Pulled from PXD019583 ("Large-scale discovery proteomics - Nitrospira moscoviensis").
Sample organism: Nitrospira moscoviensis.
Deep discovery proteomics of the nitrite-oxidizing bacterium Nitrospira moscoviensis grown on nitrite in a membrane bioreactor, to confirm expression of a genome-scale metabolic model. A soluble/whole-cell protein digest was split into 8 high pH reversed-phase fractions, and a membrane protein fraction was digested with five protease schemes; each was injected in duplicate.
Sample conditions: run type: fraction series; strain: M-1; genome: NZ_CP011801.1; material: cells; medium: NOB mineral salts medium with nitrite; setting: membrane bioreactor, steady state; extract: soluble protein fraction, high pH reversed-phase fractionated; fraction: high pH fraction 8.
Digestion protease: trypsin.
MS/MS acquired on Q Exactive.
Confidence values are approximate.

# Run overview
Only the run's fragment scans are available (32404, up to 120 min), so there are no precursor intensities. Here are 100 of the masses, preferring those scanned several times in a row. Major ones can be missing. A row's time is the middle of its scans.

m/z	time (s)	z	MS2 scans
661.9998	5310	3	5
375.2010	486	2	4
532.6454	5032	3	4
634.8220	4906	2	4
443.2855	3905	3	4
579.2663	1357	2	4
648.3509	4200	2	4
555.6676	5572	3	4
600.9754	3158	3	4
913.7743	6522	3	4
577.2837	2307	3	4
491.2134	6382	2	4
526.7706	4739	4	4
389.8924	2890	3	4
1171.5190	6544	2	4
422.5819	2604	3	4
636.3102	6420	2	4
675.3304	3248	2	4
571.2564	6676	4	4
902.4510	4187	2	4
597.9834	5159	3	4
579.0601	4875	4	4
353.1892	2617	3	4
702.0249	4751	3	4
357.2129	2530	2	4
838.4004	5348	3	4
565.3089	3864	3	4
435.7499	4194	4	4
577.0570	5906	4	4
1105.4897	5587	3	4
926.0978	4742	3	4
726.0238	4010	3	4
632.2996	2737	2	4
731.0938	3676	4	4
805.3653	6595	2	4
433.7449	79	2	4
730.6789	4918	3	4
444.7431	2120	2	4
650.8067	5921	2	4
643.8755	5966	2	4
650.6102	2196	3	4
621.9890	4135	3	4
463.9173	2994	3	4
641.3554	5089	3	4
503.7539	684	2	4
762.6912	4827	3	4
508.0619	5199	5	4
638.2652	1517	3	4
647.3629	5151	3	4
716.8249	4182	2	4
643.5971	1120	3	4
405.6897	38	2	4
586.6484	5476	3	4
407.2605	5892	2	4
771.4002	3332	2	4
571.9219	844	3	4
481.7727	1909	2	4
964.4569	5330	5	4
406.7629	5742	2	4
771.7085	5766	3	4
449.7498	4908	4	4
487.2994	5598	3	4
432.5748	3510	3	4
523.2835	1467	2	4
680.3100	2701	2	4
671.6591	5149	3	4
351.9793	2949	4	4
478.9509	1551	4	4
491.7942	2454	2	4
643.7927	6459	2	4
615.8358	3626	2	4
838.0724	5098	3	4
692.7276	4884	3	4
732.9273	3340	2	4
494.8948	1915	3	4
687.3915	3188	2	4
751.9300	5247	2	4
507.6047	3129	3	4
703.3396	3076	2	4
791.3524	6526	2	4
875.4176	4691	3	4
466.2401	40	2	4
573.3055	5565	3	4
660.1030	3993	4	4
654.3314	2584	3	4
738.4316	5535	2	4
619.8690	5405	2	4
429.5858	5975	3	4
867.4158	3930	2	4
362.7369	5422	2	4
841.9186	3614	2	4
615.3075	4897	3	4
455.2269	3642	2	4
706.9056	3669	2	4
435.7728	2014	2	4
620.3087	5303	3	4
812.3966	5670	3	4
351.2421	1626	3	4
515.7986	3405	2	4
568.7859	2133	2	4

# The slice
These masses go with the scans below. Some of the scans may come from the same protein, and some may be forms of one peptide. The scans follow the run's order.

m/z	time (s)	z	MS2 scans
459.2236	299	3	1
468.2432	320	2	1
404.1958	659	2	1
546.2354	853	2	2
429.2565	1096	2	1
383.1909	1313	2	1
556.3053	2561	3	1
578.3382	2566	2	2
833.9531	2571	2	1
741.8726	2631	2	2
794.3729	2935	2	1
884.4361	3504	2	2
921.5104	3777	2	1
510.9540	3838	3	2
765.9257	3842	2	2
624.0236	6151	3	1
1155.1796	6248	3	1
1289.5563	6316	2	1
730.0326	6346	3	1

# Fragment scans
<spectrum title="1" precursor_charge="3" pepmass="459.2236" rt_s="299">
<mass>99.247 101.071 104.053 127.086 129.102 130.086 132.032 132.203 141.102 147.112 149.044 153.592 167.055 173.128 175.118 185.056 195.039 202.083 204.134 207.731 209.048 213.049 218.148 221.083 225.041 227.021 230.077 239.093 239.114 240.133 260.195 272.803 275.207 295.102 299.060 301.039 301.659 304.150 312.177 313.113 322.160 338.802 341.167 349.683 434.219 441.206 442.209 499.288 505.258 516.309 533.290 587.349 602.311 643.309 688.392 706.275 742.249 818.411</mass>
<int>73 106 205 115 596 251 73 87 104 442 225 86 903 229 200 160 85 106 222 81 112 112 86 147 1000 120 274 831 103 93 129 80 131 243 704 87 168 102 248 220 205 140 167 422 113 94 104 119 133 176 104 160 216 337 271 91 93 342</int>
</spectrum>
Candidates:
* RKGEGDMPATEGK (confidence 99%)
Protein: Multifunctional fusion protein (rplJL, A0A0K2G9H7)
Assigned peaks: 129.102 -> y(1)-H2O, 147.112 -> y(1), 643.309 -> b(6), 130.086 -> y(1)-NH3, 204.134 -> y(2), 602.311 -> y(6), 104.053 -> imm M, 322.160 -> b(6)++, 301.659 -> y(6)++, 505.258 -> y(5), 434.219 -> y(4)

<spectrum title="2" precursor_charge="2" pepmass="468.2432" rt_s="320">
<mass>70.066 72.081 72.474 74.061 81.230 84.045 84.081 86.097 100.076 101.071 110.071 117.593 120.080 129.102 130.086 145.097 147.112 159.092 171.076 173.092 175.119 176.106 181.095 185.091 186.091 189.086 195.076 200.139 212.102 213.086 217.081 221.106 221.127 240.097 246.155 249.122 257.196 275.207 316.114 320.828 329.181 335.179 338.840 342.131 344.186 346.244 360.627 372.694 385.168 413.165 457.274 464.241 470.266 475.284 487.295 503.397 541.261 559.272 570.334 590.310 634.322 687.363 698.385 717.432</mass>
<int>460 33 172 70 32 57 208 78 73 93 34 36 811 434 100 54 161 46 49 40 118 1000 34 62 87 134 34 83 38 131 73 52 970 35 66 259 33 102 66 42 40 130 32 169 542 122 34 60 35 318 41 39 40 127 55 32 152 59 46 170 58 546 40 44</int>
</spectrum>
Candidates:
* FTPDEAKK (confidence 99%)
Protein: Cyanate hydratase (cynS, A0A0K2GAS4)
Assigned peaks: 221.127 -> a(2), 120.080 -> imm F, 687.363 -> y(6), 344.186 -> y(6)++, 70.066 -> imm P, 129.102 -> y(1)-H2O, 413.165 -> int PDEA, 249.122 -> b(2), 84.081 -> imm K-NH3, 590.310 -> y(5), 147.112 -> y(1), 541.261 -> int PDEAK, 213.086 -> int PD, 335.179 -> y(6)-H2O++, 475.284 -> y(4), 346.244 -> y(3), 275.207 -> y(2), 130.086 -> y(1)-NH3, 200.139 -> int AK, 74.061 -> imm T, 316.114 -> int DEA, 185.091 -> int PD-CO, 84.045 -> imm E-H2O, 457.274 -> y(4)-H2O, 329.181 -> int EAK, 257.196 -> y(2)-H2O

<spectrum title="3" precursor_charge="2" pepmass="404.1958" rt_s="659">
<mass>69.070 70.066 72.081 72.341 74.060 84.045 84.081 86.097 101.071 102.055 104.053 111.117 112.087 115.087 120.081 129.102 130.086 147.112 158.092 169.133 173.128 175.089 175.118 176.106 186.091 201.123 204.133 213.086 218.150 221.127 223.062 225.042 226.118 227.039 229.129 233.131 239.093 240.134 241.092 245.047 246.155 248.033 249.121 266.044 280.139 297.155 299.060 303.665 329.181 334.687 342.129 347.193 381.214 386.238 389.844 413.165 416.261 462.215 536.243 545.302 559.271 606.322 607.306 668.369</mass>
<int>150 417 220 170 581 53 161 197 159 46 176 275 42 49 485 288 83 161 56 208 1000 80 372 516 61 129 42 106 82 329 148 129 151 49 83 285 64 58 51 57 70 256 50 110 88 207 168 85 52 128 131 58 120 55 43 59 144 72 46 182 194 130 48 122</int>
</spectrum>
Relative to scan 2, this peptide measures about 128.09 Da lighter. Shared peaks include scan 2's b(2) and y(1). Moved by the same mass, divided by the ion's charge: scan 2's y(3) to 218.150 (y(2) here), y(4) to 347.193 (y(3) here), y(5) to 462.215 (y(4) here), y(6) to 559.271 (y(5) here), y(6)++ to 280.139 (y(5)++ here).
Candidates:
* FTPDEAK (confidence 99%)
Protein: Cyanate hydratase (cynS, A0A0K2GAS4)
Assigned peaks: 74.060 -> imm T, 120.081 -> imm F, 70.066 -> imm P, 221.127 -> a(2), 129.102 -> y(1)-H2O, 559.271 -> y(5), 84.081 -> imm K-NH3, 147.112 -> y(1), 342.129 -> int PDE, 201.123 -> y(2)-NH3, 280.139 -> y(5)++, 130.086 -> y(1)-NH3, 218.150 -> y(2), 462.215 -> y(4), 413.165 -> int PDEA, 347.193 -> y(3), 84.045 -> imm E-H2O, 329.181 -> y(3)-H2O, 249.121 -> b(2), 102.055 -> imm E

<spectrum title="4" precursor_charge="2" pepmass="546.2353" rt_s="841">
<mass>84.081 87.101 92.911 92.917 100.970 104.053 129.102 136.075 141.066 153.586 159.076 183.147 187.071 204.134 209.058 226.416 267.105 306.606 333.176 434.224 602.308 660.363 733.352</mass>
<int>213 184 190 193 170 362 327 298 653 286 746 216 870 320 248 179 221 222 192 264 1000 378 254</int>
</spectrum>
Compared with scan 1, this peptide measures about 284.19 Da lighter. Shared peaks include that scan's y(2), y(4) and y(6).
Candidates:
* GEGDMPATEGK (confidence 99%)
Protein: Multifunctional fusion protein (rplJL, A0A0K2G9H7)
Assigned peaks: 602.308 -> y(6), 187.071 -> b(2), 159.076 -> a(2), 104.053 -> imm M, 129.102 -> y(1)-H2O, 204.134 -> y(2), 434.224 -> y(4), 733.352 -> y(7), 84.081 -> imm K-NH3, 333.176 -> y(3)

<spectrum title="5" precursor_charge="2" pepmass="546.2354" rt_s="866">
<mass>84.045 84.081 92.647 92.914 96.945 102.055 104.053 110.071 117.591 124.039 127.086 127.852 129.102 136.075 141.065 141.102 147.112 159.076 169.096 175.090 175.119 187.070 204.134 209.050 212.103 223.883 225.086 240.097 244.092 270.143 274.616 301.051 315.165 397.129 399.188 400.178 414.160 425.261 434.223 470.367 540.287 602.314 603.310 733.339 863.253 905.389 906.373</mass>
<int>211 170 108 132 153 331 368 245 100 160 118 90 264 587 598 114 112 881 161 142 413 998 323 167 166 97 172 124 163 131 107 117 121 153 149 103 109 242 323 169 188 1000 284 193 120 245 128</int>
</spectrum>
Same precursor as scan 4 and at about the same time. Recurring here: that scan's b(2), y(2), y(4) and y(6).
Candidates:
* GEGDMPATEGK (confidence 99%)
Protein: Multifunctional fusion protein (rplJL, A0A0K2G9H7)
Assigned peaks: 602.314 -> y(6), 187.070 -> b(2), 159.076 -> a(2), 104.053 -> imm M, 102.055 -> imm E, 204.134 -> y(2), 434.223 -> y(4), 129.102 -> y(1)-H2O, 84.045 -> imm E-H2O, 84.081 -> imm K-NH3, 244.092 -> b(3), 399.188 -> int PATE, 270.143 -> int PAT, 315.165 -> y(3)-H2O, 147.112 -> y(1)

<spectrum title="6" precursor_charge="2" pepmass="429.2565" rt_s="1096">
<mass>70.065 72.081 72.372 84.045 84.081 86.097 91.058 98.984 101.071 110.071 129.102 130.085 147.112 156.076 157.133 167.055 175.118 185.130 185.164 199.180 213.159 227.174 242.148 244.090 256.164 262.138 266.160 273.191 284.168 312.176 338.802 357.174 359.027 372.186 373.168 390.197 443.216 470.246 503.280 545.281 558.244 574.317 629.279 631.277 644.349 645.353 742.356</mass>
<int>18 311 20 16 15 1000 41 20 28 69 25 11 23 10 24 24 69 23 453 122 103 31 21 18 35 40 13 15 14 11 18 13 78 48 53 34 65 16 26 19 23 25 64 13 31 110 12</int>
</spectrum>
Candidates:
* VIAAIQDK (confidence 99%)
Protein: Multifunctional fusion protein (rplJL, A0A0K2G9H7)
Assigned peaks: 86.097 -> imm L/I, 185.164 -> a(2), 72.081 -> imm V, 645.353 -> y(6), 213.159 -> b(2), 373.168 -> y(3)-NH3, 372.186 -> y(3)-H2O, 262.138 -> y(2), 256.164 -> int IAA, 390.197 -> y(3), 101.071 -> imm Q, 503.280 -> y(4), 574.317 -> y(5), 129.102 -> y(1)-H2O, 157.133 -> int IA-CO, 185.130 -> int IA, 147.112 -> y(1), 242.148 -> int IQ, 244.090 -> int QD, 84.045 -> imm Q-NH3, 84.081 -> imm K-NH3, 357.174 -> int IQD, 130.085 -> y(1)-NH3

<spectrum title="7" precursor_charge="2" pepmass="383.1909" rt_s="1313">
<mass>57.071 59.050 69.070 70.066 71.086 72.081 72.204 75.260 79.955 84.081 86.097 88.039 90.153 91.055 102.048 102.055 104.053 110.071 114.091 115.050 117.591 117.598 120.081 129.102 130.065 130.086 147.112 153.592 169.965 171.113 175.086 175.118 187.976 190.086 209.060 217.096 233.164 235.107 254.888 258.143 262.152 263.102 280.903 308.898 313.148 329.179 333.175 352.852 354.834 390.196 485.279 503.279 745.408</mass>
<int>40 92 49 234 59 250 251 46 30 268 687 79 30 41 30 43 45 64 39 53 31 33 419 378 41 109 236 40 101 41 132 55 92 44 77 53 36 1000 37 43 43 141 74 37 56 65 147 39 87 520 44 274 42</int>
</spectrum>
Candidates:
* DFIGGEK (confidence 99%)
Protein: Multifunctional fusion protein (rplJL, A0A0K2G9H7)
Assigned peaks: 235.107 -> a(2), 86.097 -> imm L/I, 390.196 -> y(4), 120.081 -> imm F, 129.102 -> y(1)-H2O, 503.279 -> y(5), 84.081 -> imm K-NH3, 147.112 -> y(1), 333.175 -> y(3), 263.102 -> b(2), 130.086 -> y(1)-NH3, 88.039 -> a(1), 115.050 -> int GG, 258.143 -> y(2)-H2O, 102.055 -> imm E, 171.113 -> int IG

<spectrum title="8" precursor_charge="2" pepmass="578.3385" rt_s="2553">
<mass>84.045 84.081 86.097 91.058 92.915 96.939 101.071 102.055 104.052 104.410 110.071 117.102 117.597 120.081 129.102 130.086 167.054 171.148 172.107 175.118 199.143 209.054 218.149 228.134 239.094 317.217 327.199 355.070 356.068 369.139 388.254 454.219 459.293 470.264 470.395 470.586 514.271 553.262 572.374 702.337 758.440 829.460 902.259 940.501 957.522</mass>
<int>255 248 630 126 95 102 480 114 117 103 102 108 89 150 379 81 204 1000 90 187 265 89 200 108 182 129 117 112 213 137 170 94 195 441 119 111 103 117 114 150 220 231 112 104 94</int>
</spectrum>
Candidates:
* VVQAADLAAVAK (confidence 99%)
Protein: Multifunctional fusion protein (rplJL, A0A0K2G9H7)
Assigned peaks: 171.148 -> a(2), 86.097 -> imm L/I, 101.071 -> imm Q, 470.264 -> y(10)-H2O++, 129.102 -> y(1)-H2O, 199.143 -> b(2), 84.045 -> imm Q-NH3, 84.081 -> imm K-NH3, 758.440 -> y(8), 218.149 -> y(2), 459.293 -> y(5), 388.254 -> y(4), 317.217 -> y(3), 327.199 -> b(3), 572.374 -> y(6), 228.134 -> int VQ, 940.501 -> y(10)-NH3, 130.086 -> y(1)-NH3

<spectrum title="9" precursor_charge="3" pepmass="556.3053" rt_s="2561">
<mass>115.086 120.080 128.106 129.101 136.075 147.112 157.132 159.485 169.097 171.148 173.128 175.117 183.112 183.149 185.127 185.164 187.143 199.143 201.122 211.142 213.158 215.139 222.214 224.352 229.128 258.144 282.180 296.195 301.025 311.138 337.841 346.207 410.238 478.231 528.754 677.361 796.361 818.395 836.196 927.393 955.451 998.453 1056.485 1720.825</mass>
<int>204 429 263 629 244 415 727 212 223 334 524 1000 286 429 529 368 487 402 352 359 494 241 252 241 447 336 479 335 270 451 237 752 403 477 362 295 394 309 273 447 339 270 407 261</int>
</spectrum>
Candidates:
* VTIVVVTHNMQQAAR (confidence 90%)
Protein: Phosphate ABC transporter, ATP-binding protein (pstB, A0A0K2GJH2)
Assigned peaks: 175.117 -> y(1), 173.128 -> a(2), 478.231 -> y(8)++, 229.128 -> y(2)-NH3, 1056.485 -> y(9), 528.754 -> y(9)++, 201.122 -> b(2), 955.451 -> y(8), 296.195 -> b(3)-H2O, 818.395 -> y(7), 677.361 -> y(12)++, 183.112 -> b(2)-H2O

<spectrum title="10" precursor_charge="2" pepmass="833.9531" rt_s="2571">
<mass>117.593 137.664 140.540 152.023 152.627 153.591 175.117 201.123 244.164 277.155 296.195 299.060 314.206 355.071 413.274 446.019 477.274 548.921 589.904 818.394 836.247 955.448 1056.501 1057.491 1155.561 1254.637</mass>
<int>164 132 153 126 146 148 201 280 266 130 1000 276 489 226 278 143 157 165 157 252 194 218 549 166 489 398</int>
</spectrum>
The same neutral mass as scan 9, in a different charge state and at about the same time. The peaks in common include scan 9's b(2), y(1), y(7), y(8) and y(9).
Candidates:
* VTIVVVTHNMQQAAR (confidence 99%)
Protein: Phosphate ABC transporter, ATP-binding protein (pstB, A0A0K2GJH2)
Assigned peaks: 296.195 -> b(3)-H2O, 1056.501 -> y(9), 1155.561 -> y(10), 314.206 -> b(3), 1254.637 -> y(11), 201.123 -> b(2), 413.274 -> b(4), 818.394 -> y(7), 955.448 -> y(8), 175.117 -> y(1)

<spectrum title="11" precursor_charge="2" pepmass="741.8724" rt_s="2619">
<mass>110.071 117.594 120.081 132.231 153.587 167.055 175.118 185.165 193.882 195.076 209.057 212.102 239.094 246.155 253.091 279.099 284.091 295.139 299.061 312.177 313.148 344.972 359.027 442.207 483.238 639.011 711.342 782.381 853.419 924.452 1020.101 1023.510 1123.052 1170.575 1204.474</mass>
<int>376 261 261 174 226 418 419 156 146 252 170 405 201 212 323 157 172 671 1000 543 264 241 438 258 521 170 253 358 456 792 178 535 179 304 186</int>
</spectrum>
Candidates:
* NPTFVAAALN(+0.98)GNHR (confidence 95%)
Protein: Cyanate hydratase (cynS, A0A0K2GAS4)
Assigned peaks: 924.452 -> y(9), 295.139 -> b(3)-H2O, 312.177 -> y(2), 1023.510 -> y(10), 483.238 -> y(4), 853.419 -> y(8), 175.118 -> y(1), 212.102 -> b(2), 110.071 -> imm H, 782.381 -> y(7), 1170.575 -> y(11), 313.148 -> b(3), 120.081 -> imm F, 442.207 -> b(4)-H2O, 711.342 -> y(6), 195.076 -> b(2)-NH3

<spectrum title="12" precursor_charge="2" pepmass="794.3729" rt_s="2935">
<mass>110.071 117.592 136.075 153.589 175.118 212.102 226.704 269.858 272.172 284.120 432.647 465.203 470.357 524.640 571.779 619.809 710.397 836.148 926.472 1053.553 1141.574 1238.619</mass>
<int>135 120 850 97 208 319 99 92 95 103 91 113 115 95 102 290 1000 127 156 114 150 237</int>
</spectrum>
Candidates:
* ADYPNTTDPFKYR (confidence 90%)
Protein: Cyanate hydratase (cynS, A0A0K2GAS4)
Assigned peaks: 710.397 -> y(5), 136.075 -> imm Y, 212.102 -> int PN, 619.809 -> y(10)++, 1238.619 -> y(10), 175.118 -> y(1), 926.472 -> y(7), 1141.574 -> y(9)

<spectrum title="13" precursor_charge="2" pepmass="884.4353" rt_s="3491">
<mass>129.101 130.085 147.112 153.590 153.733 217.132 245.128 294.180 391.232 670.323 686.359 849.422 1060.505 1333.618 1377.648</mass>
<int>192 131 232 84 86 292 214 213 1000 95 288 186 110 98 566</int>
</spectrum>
Candidates:
* FPVRADYPNTTDPFK (confidence 99%)
Protein: Cyanate hydratase (cynS, A0A0K2GAS4)
Assigned peaks: 391.232 -> y(3), 1377.648 -> b(12), 217.132 -> a(2), 686.359 -> b(6), 147.112 -> y(1), 245.128 -> b(2), 294.180 -> y(2), 129.101 -> y(1)-H2O, 849.422 -> b(7), 130.085 -> y(1)-NH3

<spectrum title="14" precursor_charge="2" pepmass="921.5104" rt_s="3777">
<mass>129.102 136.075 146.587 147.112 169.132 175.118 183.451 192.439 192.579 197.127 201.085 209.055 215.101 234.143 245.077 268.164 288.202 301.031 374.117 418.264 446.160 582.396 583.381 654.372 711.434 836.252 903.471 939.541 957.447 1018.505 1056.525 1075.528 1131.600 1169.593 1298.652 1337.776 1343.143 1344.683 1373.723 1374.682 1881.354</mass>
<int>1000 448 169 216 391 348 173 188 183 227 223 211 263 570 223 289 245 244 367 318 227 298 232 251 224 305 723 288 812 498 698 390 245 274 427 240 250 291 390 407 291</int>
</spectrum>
Candidates:
* KVGALLELDGPTTEALSK (confidence 90%)
Protein: Cyanate hydratase (cynS, A0A0K2GAS4)
Assigned peaks: 129.102 -> y(1)-H2O, 903.471 -> y(9), 234.143 -> y(2), 1018.505 -> y(10), 1373.723 -> y(13), 418.264 -> y(4), 582.396 -> b(6), 268.164 -> b(3)-NH3, 939.541 -> b(9), 1131.600 -> y(11), 711.434 -> b(7), 147.112 -> y(1)

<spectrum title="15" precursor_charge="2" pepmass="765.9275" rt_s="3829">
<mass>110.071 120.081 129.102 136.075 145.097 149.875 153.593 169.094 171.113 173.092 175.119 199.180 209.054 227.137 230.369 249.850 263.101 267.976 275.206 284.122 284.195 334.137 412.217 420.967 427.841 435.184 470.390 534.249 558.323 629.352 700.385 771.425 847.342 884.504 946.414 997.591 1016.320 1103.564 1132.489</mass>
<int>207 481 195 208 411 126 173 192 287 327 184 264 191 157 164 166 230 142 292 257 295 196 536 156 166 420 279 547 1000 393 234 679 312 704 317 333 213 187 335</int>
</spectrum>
Candidates:
* TAFDVILAAAPADKK (confidence 99%)
Protein: Multifunctional fusion protein (rplJL, A0A0K2G9H7)
Assigned peaks: 558.323 -> y(5), 884.504 -> y(9), 771.425 -> y(8), 534.249 -> b(5), 412.217 -> int PADK, 120.081 -> imm F, 435.184 -> b(4), 145.097 -> a(2), 629.352 -> y(6), 997.591 -> y(10), 173.092 -> b(2), 275.206 -> y(2), 284.122 -> int PAD, 700.385 -> y(7), 263.101 -> int FD, 334.137 -> int AFD, 129.102 -> y(1)-H2O, 169.094 -> int AP

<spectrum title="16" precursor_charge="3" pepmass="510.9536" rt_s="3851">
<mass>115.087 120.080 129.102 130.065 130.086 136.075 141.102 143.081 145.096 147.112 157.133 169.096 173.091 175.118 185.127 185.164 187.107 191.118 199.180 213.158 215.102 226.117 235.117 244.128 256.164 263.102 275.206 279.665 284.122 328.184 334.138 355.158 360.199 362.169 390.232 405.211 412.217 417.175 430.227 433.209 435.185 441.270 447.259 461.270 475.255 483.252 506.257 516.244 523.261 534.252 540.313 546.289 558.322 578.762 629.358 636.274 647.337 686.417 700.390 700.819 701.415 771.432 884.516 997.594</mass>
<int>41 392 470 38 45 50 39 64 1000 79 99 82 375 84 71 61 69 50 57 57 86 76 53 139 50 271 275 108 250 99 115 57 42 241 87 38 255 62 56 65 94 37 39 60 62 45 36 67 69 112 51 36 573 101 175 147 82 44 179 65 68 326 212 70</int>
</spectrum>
Same neutral mass as scan 15, at another charge and at about the same time. Recurring here: that scan's b(5), y(2), y(5), y(6), y(7), y(8), y(9) and y(10).
Candidates:
* TAFDVILAAAPADKK (confidence 99%)
Protein: Multifunctional fusion protein (rplJL, A0A0K2G9H7)
Assigned peaks: 145.096 -> a(2), 558.322 -> y(5), 129.102 -> y(1)-H2O, 120.080 -> imm F, 173.091 -> b(2), 771.432 -> y(8), 275.206 -> y(2), 263.102 -> int FD, 412.217 -> int PADK, 284.122 -> int PAD, 362.169 -> int FDV, 884.516 -> y(9), 700.390 -> y(7), 629.358 -> y(6), 244.128 -> int DK, 334.138 -> int AFD, 534.252 -> b(5), 279.665 -> y(5)++, 328.184 -> int DVI, 157.133 -> int LA-CO, 435.185 -> b(4), 390.232 -> y(3), 215.102 -> int DV, 169.096 -> int AP, 647.337 -> b(6), 147.112 -> y(1), 185.127 -> int LA, 997.594 -> y(10), 187.107 -> y(3)-NH3++, 516.244 -> b(5)-H2O, 433.209 -> int AFDV, 143.081 -> int AA, 417.175 -> b(4)-H2O, 475.255 -> int FDVI, 185.164 -> int VI-CO, 461.270 -> y(4), 355.158 -> int APAD, 213.158 -> int VI, 540.313 -> y(5)-H2O, 256.164 -> int LAA, 130.086 -> y(1)-NH3, 115.087 -> int AA-CO, 141.102 -> int AP-CO, 441.270 -> int DVIL, 506.257 -> a(5)

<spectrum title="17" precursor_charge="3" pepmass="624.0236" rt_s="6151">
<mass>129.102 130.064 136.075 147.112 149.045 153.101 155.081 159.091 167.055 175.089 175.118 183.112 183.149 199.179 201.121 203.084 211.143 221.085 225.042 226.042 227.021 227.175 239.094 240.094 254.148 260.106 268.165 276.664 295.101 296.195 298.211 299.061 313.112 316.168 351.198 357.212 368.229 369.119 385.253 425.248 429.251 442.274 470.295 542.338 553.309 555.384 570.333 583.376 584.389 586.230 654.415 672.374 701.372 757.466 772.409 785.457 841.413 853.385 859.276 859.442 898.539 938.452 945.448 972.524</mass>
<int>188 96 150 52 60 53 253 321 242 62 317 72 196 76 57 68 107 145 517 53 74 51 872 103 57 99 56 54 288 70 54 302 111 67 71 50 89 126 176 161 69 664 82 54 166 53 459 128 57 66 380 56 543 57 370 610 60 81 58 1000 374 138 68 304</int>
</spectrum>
Candidates:
* KEVLIAMLLSAMQGPIR (confidence 99%)
Protein: Multifunctional fusion protein (rplJL, A0A0K2G9H7)
Assigned peaks: 859.442 -> y(8), 442.274 -> y(4), 785.457 -> b(7), 701.372 -> y(6), 570.333 -> y(5), 654.415 -> b(6), 898.539 -> b(8), 772.409 -> y(7), 175.118 -> y(1), 972.524 -> y(9), 155.081 -> int GP, 183.149 -> int PI-CO, 385.253 -> y(3), 553.309 -> y(5)-NH3, 425.248 -> y(4)-NH3, 583.376 -> b(5), 211.143 -> int PI, 260.106 -> int MQ, 368.229 -> y(3)-NH3, 470.295 -> b(4), 199.179 -> int LI-CO, 183.112 -> int LS-H2O, 429.251 -> int LIAM, 203.084 -> int AM, 316.168 -> int IAM, 175.089 -> int AM-CO, 201.121 -> int LS, 268.165 -> int GPI, 298.211 -> int LIA, 555.384 -> a(5), 227.175 -> int LI, 357.212 -> b(3)

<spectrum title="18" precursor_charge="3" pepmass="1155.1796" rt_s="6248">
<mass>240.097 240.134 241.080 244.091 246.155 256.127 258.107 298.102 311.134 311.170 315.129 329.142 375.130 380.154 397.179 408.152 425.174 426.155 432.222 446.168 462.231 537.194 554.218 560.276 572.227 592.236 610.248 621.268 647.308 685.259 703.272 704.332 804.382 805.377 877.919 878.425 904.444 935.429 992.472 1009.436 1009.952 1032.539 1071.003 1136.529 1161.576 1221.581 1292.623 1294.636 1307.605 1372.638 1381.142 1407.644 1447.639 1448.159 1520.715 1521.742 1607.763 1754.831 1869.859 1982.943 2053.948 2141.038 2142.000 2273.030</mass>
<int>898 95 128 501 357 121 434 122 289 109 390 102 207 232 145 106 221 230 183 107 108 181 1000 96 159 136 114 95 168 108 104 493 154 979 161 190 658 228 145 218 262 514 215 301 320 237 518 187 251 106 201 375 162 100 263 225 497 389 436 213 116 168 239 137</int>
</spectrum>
Candidates:
* EQANEMFGDGIMSAIDFSLDMEKVTGSQGEAR (confidence 99%)
Protein: Cyanate hydratase (cynS, A0A0K2GAS4)
Assigned peaks: 554.218 -> b(5)-H2O, 805.377 -> y(8), 240.097 -> b(2)-H2O, 904.444 -> y(9), 1292.623 -> y(12), 1032.539 -> y(10), 244.091 -> int NE, 1607.763 -> y(15), 704.332 -> y(7), 1869.859 -> y(17), 258.107 -> b(2), 315.129 -> int ANE, 1754.831 -> y(16), 1407.644 -> y(13), 246.155 -> y(2), 1161.576 -> y(11), 1136.529 -> y(21)++, 311.134 -> b(3)-H2O, 1307.605 -> y(25)++, 1221.581 -> y(23)++, 935.429 -> y(17)++, 425.174 -> b(4)-H2O, 1071.003 -> y(20)++, 1982.943 -> y(18), 375.130 -> int NEM, 1381.142 -> y(26)++, 878.425 -> y(16)++ M+1, 432.222 -> y(4), 647.308 -> y(6), 877.919 -> y(16)++, 572.227 -> b(5), 804.382 -> y(15)++, 241.080 -> b(2)-NH3, 685.259 -> b(6)-H2O, 446.168 -> int ANEM, 1372.638 -> y(26)-NH3++, 703.272 -> b(6), 329.142 -> b(3), 560.276 -> y(5)

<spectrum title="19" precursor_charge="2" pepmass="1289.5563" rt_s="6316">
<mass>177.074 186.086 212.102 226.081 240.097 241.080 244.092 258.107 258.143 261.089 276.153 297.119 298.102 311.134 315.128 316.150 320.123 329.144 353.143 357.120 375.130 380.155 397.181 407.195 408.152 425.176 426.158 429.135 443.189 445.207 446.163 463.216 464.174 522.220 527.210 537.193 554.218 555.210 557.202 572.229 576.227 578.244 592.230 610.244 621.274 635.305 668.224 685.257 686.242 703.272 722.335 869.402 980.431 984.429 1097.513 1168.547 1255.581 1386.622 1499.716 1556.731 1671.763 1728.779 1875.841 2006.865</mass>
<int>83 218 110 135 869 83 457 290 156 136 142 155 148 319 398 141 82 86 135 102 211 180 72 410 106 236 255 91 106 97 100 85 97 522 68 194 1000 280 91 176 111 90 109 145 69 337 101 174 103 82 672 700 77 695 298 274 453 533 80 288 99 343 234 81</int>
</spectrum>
Against scan 18, this peptide measures about 885.42 Da lighter. The peaks in common include that scan's b(2), b(3), b(5) and b(6). Shifted by that mass: scan 18's y(11) to 276.153 (y(2) here), y(12) to 407.195 (y(3) here), y(13) to 522.220 (y(4) here), y(15) to 722.335 (y(6) here), y(16) to 869.402 (y(7) here).
Candidates:
* EQANEMFGDGIMSAIDFSLDMEK (confidence 99%)
Protein: Cyanate hydratase (cynS, A0A0K2GAS4)
Assigned peaks: 554.218 -> b(5)-H2O, 240.097 -> b(2)-H2O, 869.402 -> y(7), 984.429 -> y(8), 722.335 -> y(6), 1386.622 -> y(12), 522.220 -> y(4), 244.092 -> int NE, 1255.581 -> y(11), 407.195 -> y(3), 315.128 -> int ANE, 1728.779 -> y(16), 635.305 -> y(5), 311.134 -> b(3)-H2O, 1097.513 -> y(9), 258.107 -> b(2), 1556.731 -> y(14), 1168.547 -> y(10), 426.158 -> b(4)-NH3, 425.176 -> b(4)-H2O, 1875.841 -> y(17), 186.086 -> int AN, 375.130 -> int NEM, 572.229 -> b(5), 685.257 -> b(6)-H2O, 258.143 -> y(2)-H2O, 297.119 -> int ANE-H2O, 276.153 -> y(2), 316.150 -> int SLD, 261.089 -> int EM, 226.081 -> int NE-H2O, 443.189 -> b(4), 686.242 -> b(6)-NH3, 357.120 -> int NEM-H2O, 1671.763 -> y(15), 329.144 -> b(3), 463.216 -> int IDFS, 241.080 -> b(2)-NH3, 320.123 -> int FGD, 703.272 -> b(6), 2006.865 -> y(18), 1499.716 -> y(13)

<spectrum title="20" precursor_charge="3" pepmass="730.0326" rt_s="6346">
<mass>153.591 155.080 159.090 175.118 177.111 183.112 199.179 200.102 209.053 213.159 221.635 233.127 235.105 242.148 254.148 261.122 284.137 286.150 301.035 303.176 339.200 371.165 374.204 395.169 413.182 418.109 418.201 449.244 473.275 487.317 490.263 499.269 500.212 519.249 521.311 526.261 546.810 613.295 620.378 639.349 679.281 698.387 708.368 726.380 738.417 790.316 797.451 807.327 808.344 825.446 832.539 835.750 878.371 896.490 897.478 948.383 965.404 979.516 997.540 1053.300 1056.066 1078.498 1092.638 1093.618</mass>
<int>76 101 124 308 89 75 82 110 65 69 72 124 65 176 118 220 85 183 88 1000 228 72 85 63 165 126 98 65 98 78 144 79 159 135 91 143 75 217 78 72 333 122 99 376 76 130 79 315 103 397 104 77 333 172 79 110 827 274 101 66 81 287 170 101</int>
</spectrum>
Candidates:
* SPWELLVATILSAQC(+57.02)TDQR (confidence 90%)
Protein: Endonuclease III (nth, A0A0K2GC23)
Assigned peaks: 303.176 -> y(2), 965.404 -> y(8), 825.446 -> b(7), 726.380 -> b(6), 679.281 -> y(5), 878.371 -> y(7), 175.118 -> y(1), 1078.498 -> y(9), 979.516 -> b(9)-H2O, 613.295 -> b(5), 286.150 -> y(2)-NH3, 896.490 -> b(8), 413.182 -> int PWE, 500.212 -> b(4), 526.261 -> int PWEL, 519.249 -> y(4), 790.316 -> y(6)-NH3, 159.090 -> imm W, 698.387 -> a(6), 200.102 -> int AQ, 948.383 -> y(8)-NH3, 997.540 -> b(9), 708.368 -> b(6)-H2O, 418.201 -> y(3), 284.137 -> int PW, 797.451 -> a(7), 738.417 -> int PWELLV, 371.165 -> b(3), 639.349 -> int PWELL, 213.159 -> int LV, 395.169 -> y(6)-H2O++

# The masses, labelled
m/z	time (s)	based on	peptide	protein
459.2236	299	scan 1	RKGEGDMPATEGK	rplJL
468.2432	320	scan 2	FTPDEAKK	cynS
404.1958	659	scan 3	FTPDEAK	cynS
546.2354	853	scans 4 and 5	GEGDMPATEGK	rplJL
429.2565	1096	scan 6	VIAAIQDK	rplJL
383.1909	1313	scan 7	DFIGGEK	rplJL
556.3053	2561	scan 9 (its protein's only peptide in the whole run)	VTIVVVTHNMQQAAR	pstB (rests on one peptide)
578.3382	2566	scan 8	VVQAADLAAVAK	rplJL
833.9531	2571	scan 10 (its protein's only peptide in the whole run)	VTIVVVTHNMQQAAR	pstB (rests on one peptide)
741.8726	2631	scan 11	NPTFVAAALN(+0.98)GNHR	cynS
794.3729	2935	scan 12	ADYPNTTDPFKYR	cynS
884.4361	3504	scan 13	FPVRADYPNTTDPFK	cynS
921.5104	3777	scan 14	KVGALLELDGPTTEALSK	cynS
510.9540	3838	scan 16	TAFDVILAAAPADKK	rplJL
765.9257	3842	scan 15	TAFDVILAAAPADKK	rplJL
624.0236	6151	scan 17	KEVLIAMLLSAMQGPIR	rplJL
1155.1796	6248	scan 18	EQANEMFGDGIMSAIDFSLDMEKVTGSQGEAR	cynS
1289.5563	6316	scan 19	EQANEMFGDGIMSAIDFSLDMEK	cynS
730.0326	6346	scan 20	SPWELLVATILSAQC(+57.02)TDQR	nth

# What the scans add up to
- Scans 1, 4, 5, 6, 7, 8, 15, 16 and 17: 7 peptides of Multifunctional fusion protein (rplJL, A0A0K2G9H7). These scans cover residues 96-102, 118-129, 133-149, 165-185 and 243-257 of its 312 residues.
- Scans 2, 3, 11, 12, 13, 14, 18 and 19: 8 peptides of Cyanate hydratase (cynS, A0A0K2GAS4). These scans cover residues 31-86 and 100-131 of its 146 residues.